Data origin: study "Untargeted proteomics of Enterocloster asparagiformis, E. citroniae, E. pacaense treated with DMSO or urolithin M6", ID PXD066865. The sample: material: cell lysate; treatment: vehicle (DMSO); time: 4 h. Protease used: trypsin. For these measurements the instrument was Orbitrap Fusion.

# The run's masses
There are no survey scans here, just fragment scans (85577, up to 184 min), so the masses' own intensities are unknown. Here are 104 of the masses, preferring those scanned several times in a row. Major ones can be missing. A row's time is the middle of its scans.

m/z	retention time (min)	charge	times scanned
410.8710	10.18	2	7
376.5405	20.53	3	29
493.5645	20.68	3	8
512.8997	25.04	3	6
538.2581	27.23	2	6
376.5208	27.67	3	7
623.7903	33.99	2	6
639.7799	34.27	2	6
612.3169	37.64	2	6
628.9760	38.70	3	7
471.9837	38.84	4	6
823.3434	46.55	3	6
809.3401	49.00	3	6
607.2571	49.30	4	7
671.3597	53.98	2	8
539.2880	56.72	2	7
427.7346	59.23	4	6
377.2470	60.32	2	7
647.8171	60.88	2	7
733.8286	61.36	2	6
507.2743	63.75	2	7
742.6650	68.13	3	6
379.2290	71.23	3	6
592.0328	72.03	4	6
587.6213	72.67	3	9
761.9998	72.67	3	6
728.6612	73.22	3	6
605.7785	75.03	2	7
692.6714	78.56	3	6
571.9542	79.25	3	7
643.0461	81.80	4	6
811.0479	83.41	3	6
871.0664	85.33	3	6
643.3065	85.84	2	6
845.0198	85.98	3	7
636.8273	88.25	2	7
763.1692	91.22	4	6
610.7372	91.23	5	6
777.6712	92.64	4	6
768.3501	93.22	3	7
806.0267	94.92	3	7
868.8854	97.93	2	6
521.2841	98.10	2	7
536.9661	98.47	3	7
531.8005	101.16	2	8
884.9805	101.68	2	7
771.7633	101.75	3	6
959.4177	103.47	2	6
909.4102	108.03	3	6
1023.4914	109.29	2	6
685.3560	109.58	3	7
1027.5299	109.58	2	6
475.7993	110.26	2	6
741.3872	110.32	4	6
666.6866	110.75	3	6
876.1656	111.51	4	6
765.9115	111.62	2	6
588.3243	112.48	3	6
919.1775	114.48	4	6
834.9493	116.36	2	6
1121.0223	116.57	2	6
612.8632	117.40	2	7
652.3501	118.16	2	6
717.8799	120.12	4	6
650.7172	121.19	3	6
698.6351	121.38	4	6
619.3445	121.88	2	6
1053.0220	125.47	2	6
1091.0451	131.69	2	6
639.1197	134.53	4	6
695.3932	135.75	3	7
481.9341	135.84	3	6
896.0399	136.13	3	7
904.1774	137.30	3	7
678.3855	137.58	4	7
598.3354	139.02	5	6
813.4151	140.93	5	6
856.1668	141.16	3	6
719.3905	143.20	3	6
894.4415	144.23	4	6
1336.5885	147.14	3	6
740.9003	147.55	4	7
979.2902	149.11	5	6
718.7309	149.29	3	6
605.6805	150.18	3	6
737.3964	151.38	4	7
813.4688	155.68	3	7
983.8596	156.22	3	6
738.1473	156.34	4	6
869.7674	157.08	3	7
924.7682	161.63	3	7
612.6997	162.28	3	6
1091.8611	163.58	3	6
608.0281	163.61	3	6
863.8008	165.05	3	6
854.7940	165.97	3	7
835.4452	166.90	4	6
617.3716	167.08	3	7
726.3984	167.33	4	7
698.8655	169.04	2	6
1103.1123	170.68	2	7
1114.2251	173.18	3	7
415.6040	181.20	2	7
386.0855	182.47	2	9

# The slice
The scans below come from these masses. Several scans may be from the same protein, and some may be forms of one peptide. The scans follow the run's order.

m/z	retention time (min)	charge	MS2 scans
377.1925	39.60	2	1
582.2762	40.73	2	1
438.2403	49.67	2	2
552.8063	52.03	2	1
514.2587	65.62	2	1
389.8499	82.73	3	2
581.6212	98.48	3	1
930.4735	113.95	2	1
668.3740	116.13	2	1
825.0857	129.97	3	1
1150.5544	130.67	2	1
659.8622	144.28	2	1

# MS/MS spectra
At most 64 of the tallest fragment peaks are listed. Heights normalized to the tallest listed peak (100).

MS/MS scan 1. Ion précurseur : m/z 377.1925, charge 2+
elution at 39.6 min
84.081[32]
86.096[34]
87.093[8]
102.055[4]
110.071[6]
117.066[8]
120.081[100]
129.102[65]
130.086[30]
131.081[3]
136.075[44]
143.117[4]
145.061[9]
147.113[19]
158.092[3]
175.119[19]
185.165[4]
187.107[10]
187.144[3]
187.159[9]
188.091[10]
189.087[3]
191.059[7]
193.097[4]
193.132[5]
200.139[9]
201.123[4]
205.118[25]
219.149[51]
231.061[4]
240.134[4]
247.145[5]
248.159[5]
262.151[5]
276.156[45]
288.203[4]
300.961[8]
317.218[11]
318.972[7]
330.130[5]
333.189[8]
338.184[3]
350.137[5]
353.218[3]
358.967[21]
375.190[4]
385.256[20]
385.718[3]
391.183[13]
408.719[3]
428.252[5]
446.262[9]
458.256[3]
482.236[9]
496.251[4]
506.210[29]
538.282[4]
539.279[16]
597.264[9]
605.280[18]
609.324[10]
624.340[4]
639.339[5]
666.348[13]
Annotation: y(1) +K 147.11; y(3) +GI 317.22; y(4) +E 446.26; y(5) +Y 609.32; y(6) +G 666.35; b(2) +SG 145.06; y(1)-H2O 129.10; y(1)-NH3 130.09; y(4)-H2O 428.25; a(2) 117.07; int GYE 350.14; imm K-NH3 84.08; imm L/I 86.10; imm E 102.06; imm Y 136.08
Sequences that fit: {"SGYEGIK": 0.85}
From: Bacterial membrane protein YfhO (CLOSTASPAR_04673, C0D5X7, [Clostridium] asparagiforme)

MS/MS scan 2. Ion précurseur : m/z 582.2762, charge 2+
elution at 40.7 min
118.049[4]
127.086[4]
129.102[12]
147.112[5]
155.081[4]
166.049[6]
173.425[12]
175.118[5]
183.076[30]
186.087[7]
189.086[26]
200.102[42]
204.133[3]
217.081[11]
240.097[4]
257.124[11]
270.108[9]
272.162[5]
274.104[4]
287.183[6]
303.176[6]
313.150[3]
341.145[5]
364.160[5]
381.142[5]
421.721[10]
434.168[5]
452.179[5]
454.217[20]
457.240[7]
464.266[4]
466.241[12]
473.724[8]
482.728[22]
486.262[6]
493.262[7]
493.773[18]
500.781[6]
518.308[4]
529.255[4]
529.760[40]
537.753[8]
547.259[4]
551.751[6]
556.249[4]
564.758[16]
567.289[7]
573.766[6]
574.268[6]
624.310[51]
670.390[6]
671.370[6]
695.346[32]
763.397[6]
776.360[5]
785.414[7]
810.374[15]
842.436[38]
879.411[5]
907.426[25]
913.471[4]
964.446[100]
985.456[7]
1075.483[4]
Annotation: y(1) +R 175.12; y(3) +GA 303.18; y(4) +Y 466.24; y(5) +T 567.29; y(6) +G 624.31; y(7) +A 695.35; y(8) +D 810.37; y(9) +P 907.43; y(9) 2+ 454.22; y(10) +G 964.45; y(10) 2+ 482.73; b(2) +AQ 200.10; b(3) +G 257.12; y(10)-H2O 2+ 473.72; y(11)-NH3 1075.48; y(11)-H2O 2+ 537.75; b(2)-NH3 183.08; b(3)-NH3 240.10; b(5)-NH3 452.18; precursor-NH3 2+ 573.77; int GP-CO 127.09; int GP 155.08; int QG 186.09; int GPD 270.11; int GPDA 341.15; precursor-NH3 2+ M+1 574.27
Sequences that fit: {"AQGPDAGTYGAR": 0.99}
From: Nicotinate phosphoribosyltransferase (ABID13_001016, A0AA41K7C9, Enterocloster citroniae)

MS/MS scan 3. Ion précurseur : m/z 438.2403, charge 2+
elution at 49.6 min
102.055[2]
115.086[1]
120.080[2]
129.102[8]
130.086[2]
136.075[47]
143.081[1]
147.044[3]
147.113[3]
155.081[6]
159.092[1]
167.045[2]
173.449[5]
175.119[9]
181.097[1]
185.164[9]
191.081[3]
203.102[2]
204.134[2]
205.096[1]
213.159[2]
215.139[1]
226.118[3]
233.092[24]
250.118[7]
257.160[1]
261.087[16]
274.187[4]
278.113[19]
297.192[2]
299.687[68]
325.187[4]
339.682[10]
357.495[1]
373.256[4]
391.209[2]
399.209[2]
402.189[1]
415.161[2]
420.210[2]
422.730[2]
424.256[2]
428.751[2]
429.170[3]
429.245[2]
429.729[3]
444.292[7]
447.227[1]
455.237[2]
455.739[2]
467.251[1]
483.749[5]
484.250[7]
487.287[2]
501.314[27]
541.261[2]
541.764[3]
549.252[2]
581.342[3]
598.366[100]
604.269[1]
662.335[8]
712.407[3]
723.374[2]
Annotation: y(1) +R 175.12; y(2) +V 274.19; y(3) +V 373.26; y(4) +A 444.29; y(5) +G 501.31; y(6) +P 598.37; y(6) 2+ 299.69; y(7) +N 712.41; b(2) +YN 278.11; y(2)-NH3 257.16; y(6)-NH3 581.34; b(2)-NH3 261.09; b(4)-NH3 415.16; a(2) 250.12; precursor-NH3 2+ 429.73; int PG 155.08; int PGA 226.12; int PGAV 325.19; int PGAVV 424.26; imm Y 136.08
Sequences that fit: {"YNPGAVVR": 0.99}
From: Glucose-1-phosphate adenylyltransferase, GlgD subunit (glgD, C0CUS3, [Clostridium] asparagiforme)

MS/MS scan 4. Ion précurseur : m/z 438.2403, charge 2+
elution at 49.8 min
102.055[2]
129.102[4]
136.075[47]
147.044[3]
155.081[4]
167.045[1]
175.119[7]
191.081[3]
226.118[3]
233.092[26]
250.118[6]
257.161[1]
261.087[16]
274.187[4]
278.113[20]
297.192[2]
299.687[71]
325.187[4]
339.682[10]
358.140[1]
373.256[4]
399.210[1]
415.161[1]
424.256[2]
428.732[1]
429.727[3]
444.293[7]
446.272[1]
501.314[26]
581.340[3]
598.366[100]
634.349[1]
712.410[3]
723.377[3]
The same precursor as scan 3 and at about the same time. The peaks in common include that scan's y(1), y(2), y(3), y(4), y(5), y(6), y(6) 2+ and y(7).
Annotation: y(1) +R 175.12; y(2) +V 274.19; y(3) +V 373.26; y(4) +A 444.29; y(5) +G 501.31; y(6) +P 598.37; y(6) 2+ 299.69; y(7) +N 712.41; b(2) +YN 278.11; y(2)-NH3 257.16; y(6)-NH3 581.34; b(2)-NH3 261.09; b(3)-NH3 358.14; b(4)-NH3 415.16; a(2) 250.12; precursor-NH3 2+ 429.73; int PG 155.08; int PGA 226.12; int PGAV 325.19; int PGAVV 424.26; imm Y 136.08
Sequences that fit: {"YNPGAVVR": 0.99}
From: Glucose-1-phosphate adenylyltransferase, GlgD subunit (glgD, C0CUS3, [Clostridium] asparagiforme)

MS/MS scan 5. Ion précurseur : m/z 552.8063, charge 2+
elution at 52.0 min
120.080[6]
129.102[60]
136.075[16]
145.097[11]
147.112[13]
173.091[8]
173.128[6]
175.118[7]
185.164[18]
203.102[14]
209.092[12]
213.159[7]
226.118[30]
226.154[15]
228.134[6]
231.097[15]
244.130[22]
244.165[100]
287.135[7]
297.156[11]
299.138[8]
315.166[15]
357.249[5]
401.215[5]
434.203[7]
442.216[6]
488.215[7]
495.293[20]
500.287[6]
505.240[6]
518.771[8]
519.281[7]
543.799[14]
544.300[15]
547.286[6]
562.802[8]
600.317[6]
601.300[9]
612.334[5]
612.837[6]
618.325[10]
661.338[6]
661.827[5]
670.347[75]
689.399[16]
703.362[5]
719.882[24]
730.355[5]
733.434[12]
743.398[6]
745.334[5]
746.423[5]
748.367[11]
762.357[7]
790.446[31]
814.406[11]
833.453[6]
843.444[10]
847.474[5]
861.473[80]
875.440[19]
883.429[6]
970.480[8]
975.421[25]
Annotation: y(1) +K 147.11; y(2) +P 244.17; y(3) +I 357.25; y(6) +GQF 689.40; y(7) +T 790.45; y(8) +A 861.47; y(9) 2+ +K 495.29; b(2) +DK 244.13; b(3) +A 315.17; b(6) +TGQ 601.30; b(7) +F 748.37; y(1)-H2O 129.10; y(2)-H2O 226.15; b(2)-H2O 226.12; b(3)-H2O 297.16; b(7)-H2O 730.36; b(8)-H2O 843.44; precursor-H2O 2+ 543.80; precursor-NH3 2+ 544.30; int AT-CO 145.10; int AT 173.09; int TGQ 287.14; int TGQF 434.20; imm F 120.08
Sequences that fit: {"DKATGQFIPK": 0.99}
From: Nicotinate phosphoribosyltransferase (ABID13_001016, A0AA41K7C9, Enterocloster citroniae)

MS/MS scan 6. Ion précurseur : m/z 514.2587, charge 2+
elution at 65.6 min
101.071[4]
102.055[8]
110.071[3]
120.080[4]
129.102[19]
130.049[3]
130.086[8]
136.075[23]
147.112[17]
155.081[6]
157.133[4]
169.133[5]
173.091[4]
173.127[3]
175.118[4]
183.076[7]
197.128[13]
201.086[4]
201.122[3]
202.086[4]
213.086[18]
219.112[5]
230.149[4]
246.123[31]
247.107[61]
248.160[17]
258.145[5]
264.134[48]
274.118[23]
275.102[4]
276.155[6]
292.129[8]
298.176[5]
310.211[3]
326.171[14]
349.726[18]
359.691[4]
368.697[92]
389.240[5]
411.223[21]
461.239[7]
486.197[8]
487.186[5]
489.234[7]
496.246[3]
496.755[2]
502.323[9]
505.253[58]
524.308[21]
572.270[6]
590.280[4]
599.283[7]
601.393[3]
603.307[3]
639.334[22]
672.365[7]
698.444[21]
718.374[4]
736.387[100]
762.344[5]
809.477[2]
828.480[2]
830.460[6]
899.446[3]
Annotation: y(1) +K 147.11; y(2) +T 248.16; y(3) +Y 411.22; y(4) +I 524.31; y(5) +D 639.33; y(6) +P 736.39; y(6) 2+ 368.70; y(7) +Y 899.45; b(2) +QY 292.13; y(1)-H2O 129.10; y(1)-NH3 130.09; y(2)-H2O 230.15; y(6)-H2O 718.37; y(6)-H2O 2+ 359.69; b(2)-H2O 274.12; b(2)-NH3 275.10; b(4)-H2O 486.20; b(4)-NH3 487.19; b(5)-H2O 599.28; b(6)-H2O 762.34; a(1) 101.07; a(2) 264.13; precursor-H2O 2+ 505.25; int PD 213.09; int PDI 326.17; int YPDI 489.23; int PDIYT 590.28; imm Y 136.08
Sequences that fit: {"QYPDIYTK": 0.99}
From: Glucose-1-phosphate adenylyltransferase, GlgD subunit (glgD, C0CUS3, [Clostridium] asparagiforme)

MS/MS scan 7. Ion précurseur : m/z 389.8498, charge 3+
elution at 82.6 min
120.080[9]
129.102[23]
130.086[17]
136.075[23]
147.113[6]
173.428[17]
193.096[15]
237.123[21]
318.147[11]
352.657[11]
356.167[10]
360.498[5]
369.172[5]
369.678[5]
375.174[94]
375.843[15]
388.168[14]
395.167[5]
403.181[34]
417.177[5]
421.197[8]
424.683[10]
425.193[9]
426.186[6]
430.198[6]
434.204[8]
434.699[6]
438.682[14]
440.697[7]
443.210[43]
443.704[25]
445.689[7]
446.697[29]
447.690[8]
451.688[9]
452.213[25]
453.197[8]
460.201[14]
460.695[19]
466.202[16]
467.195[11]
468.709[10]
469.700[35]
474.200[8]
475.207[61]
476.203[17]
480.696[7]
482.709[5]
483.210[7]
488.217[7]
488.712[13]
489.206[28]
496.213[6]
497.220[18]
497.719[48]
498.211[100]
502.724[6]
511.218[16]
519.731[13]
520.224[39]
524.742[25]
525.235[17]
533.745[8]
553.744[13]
Annotation: nothing assigned
Sequences that fit: none found

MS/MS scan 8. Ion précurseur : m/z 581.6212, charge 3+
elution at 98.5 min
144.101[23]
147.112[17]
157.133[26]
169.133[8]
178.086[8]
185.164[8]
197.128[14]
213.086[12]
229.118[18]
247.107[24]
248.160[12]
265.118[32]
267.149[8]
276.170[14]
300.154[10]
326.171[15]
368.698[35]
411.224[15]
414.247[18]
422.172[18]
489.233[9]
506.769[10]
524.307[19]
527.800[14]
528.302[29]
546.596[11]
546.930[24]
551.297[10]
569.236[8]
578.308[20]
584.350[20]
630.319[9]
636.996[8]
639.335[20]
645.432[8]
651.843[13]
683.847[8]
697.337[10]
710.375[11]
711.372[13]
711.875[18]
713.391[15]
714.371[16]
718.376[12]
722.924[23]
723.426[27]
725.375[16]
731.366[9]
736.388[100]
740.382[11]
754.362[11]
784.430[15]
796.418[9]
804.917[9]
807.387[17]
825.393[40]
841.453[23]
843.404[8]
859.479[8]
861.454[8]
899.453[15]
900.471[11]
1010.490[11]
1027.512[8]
Annotation: y(1) +K 147.11; y(2) +T 248.16; y(3) +Y 411.22; y(4) +I 524.31; y(5) +D 639.34; y(6) +P 736.39; y(6) 2+ 368.70; y(7) +Y 899.45; y(8) +Q 1027.51; y(9) 2+ +K 578.31; y(10) 2+ +F 651.84; y(11) 2+ +F 725.38; b(6) 843.40; y(6)-H2O 718.38; y(8)-NH3 1010.49; b(3)-H2O 422.17; b(4)-H2O 569.24; b(5)-H2O 697.34; b(6)-H2O 825.39; a(2) 265.12; int PD 213.09; int DI 229.12; int FK 276.17; int PDI 326.17; int YPDI 489.23; int FFKQ 551.30
Sequences that fit: {"EYFFKQYPDIYTK with an M+1 precursor": 0.99}
From: Glucose-1-phosphate adenylyltransferase, GlgD subunit (glgD, C0CUS3, [Clostridium] asparagiforme)

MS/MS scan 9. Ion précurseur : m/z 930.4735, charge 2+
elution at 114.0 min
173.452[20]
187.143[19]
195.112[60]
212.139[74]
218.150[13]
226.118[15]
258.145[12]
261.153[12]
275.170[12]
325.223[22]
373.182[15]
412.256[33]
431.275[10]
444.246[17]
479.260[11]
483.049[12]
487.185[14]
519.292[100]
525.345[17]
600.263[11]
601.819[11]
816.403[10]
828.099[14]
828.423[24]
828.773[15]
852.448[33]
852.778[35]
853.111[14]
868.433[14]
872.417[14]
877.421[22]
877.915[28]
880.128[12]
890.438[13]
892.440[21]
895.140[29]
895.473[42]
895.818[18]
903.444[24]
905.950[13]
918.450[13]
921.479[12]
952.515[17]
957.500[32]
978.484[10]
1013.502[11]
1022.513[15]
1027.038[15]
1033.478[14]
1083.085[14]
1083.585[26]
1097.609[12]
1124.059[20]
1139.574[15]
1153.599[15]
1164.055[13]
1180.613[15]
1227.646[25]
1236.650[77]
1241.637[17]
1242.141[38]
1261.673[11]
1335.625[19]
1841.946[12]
Annotation: y(2) +AK 218.15; y(4) +PP 412.26; y(5) +L 525.35; y(10) 1097.61; b(4) 487.19; b(5) +I 600.26; b(11) 1335.63; precursor-H2O 2+ 921.48
Sequences that fit: {"[-17.0265]-QYPDIYTKIDDLPPAK": 0.45}
From: Glucose-1-phosphate adenylyltransferase, GlgD subunit (glgD, C0CUS3, [Clostridium] asparagiforme), if the peptide is right

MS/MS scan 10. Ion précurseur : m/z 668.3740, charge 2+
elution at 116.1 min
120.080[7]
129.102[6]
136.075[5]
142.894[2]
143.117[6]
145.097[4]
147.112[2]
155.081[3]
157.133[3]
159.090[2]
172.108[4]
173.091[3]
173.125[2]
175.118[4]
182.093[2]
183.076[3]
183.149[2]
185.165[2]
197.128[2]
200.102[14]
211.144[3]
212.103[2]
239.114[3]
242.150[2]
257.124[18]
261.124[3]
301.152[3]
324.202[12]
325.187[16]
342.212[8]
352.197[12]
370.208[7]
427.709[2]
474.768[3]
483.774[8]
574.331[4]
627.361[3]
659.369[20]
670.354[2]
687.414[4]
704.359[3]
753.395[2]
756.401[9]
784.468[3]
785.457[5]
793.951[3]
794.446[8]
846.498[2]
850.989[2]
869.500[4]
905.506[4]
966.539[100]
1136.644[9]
Annotation: y(1) +R 175.12; y(6) 756.40; y(8) +PL 966.54; y(8) 2+ 483.77; y(10) +GI 1136.64; b(2) +QA 200.10; b(3) +G 257.12; b(4) +I 370.21; y(8)-H2O 2+ 474.77; b(2)-H2O 182.09; b(2)-NH3 183.08; b(3)-H2O 239.11; b(4)-H2O 352.20; a(2) 172.11; a(4) 342.21; precursor-H2O 2+ 659.37; int IP-CO 183.15; int IP 211.14; int AGI 242.15; imm F 120.08; imm Y 136.08
Sequences that fit: {"QAGIPLTFYGIR": 0.99}
From: Nicotinate phosphoribosyltransferase (ABID13_001016, A0AA41K7C9, Enterocloster citroniae)

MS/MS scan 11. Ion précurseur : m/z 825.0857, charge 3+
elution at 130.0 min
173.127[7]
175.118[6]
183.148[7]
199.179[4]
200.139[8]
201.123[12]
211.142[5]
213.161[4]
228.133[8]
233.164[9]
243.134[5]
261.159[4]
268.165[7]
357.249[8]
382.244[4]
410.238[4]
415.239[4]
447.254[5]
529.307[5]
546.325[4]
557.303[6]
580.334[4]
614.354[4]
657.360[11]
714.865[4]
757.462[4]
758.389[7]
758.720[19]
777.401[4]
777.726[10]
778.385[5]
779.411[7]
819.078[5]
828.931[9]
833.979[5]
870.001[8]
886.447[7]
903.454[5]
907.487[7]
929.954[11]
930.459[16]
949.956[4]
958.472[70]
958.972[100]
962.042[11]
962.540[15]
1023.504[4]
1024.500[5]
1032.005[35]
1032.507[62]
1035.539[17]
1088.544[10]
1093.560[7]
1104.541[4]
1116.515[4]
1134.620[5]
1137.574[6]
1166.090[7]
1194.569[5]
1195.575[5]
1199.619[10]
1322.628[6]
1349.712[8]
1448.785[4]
Annotation: y(1) +R 175.12; y(6) 757.46; y(12) 2+ 657.36; y(13) 2+ +D 714.87; y(14) 2+ +E 779.41; y(15) 2+ +V 828.93; y(16) 2+ +D 886.45; y(17) 2+ +S 929.95; y(18) 2+ +G 958.47; y(19) 2+ +F 1032.01; y(20) 2+ +L 1088.54; b(5) 410.24; b(6) +F 557.30; y(18)-NH3 2+ 949.96; y(19)-NH3 2+ 1023.50; a(5) 382.24; precursor-NH3 3+ 819.08; int GPL 268.17; y(17) 2+ M+1 930.46; y(18) 2+ M+1 958.97; y(19) 2+ M+1 1032.51
Sequences that fit: {"AAGPLFGSDVEDEGIAADLEALRR with an M+1 precursor": 0.90}
From: Bacterial membrane protein YfhO (CLOSTASPAR_04673, C0D5X7, [Clostridium] asparagiforme)

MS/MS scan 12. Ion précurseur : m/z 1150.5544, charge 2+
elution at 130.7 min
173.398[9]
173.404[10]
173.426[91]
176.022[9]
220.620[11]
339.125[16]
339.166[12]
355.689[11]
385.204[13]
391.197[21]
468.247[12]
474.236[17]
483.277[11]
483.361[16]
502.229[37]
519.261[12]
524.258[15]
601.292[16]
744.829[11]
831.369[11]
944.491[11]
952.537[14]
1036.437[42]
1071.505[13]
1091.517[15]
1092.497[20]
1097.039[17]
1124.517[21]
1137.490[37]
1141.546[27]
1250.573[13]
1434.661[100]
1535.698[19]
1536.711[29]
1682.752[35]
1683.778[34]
Annotation: y(3) +WYR 524.26; y(8) 1036.44; y(9) +T 1137.49; y(10) +I 1250.57; y(12) +PS 1434.66; y(13) +T 1535.70; y(14) +F 1682.75; b(5) 519.26; b(4)-NH3 339.17; b(5)-NH3 502.23; b(6)-NH3 601.29; precursor-H2O 2+ 1141.55; int GGLY 391.20; y(13) M+1 1536.71
Sequences that fit: {"QGGLYVFTPSITPENGDWYR": 0.90}
From: Glucose-1-phosphate adenylyltransferase, GlgD subunit (glgD, C0CUS3, [Clostridium] asparagiforme)

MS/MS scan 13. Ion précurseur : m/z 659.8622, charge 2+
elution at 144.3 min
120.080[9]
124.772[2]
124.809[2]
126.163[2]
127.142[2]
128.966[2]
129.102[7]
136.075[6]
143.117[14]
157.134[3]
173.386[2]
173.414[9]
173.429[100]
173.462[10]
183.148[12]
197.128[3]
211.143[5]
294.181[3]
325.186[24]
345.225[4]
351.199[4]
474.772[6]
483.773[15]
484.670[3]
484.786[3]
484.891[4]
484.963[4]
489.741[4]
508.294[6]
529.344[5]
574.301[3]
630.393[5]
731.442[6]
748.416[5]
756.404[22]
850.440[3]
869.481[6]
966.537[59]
Against scan 10, this peptide measures about 17.02 Da lighter. Recurring here: scan 10's y(6), y(8) and y(8) 2+.
Annotation: y(3) +GIR 345.23; y(4) +Y 508.29; y(6) +TF 756.40; y(7) +L 869.48; y(8) +P 966.54; y(8) 2+ 483.77; y(8)-H2O 2+ 474.77; imm F 120.08; imm Y 136.08
Sequences that fit: {"[-17.0265]-QAGIPLTFYGIR": 0.90}
From: Nicotinate phosphoribosyltransferase (ABID13_001016, A0AA41K7C9, Enterocloster citroniae)

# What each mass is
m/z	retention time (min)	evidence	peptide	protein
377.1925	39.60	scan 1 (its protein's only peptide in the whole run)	SGYEGIK	Bacterial membrane protein YfhO (C0D5X7) (rests on one peptide)
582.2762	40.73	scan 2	AQGPDAGTYGAR	Nicotinate phosphoribosyltransferase (A0AA41K7C9)
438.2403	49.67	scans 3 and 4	YNPGAVVR	glgD
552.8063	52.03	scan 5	DKATGQFIPK	Nicotinate phosphoribosyltransferase (A0AA41K7C9)
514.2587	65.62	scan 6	QYPDIYTK	glgD
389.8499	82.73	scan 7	unknown	-
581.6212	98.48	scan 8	EYFFKQYPDIYTK with an M+1 precursor	glgD
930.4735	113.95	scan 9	[-17.0265]-QYPDIYTKIDDLPPAK (only a guess)	glgD, if the peptide is right
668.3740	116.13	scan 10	QAGIPLTFYGIR	Nicotinate phosphoribosyltransferase (A0AA41K7C9)
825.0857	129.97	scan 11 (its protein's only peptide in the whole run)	AAGPLFGSDVEDEGIAADLEALRR with an M+1 precursor	Bacterial membrane protein YfhO (C0D5X7) (rests on one peptide)
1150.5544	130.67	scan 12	QGGLYVFTPSITPENGDWYR	glgD
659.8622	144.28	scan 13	[-17.0265]-QAGIPLTFYGIR	Nicotinate phosphoribosyltransferase (A0AA41K7C9)

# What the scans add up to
- Scans 1 and 11: 2 peptides of Bacterial membrane protein YfhO (CLOSTASPAR_04673, C0D5X7, [Clostridium] asparagiforme). These scans cover residues 69-92 and 295-301 of its 566 residues.
- Scans 2, 5, 10 and 13: 3 peptides of Nicotinate phosphoribosyltransferase (ABID13_001016, A0AA41K7C9, Enterocloster citroniae). These scans cover residues 161-172, 251-262 and 339-348 of its 485 residues.
- Scans 3, 4, 6, 8 and 12: 4 peptides of Glucose-1-phosphate adenylyltransferase, GlgD subunit (glgD, C0CUS3, [Clostridium] asparagiforme). These scans cover residues 79-98, 261-273 and 282-289 of its 373 residues. Scan 9 may belong here too.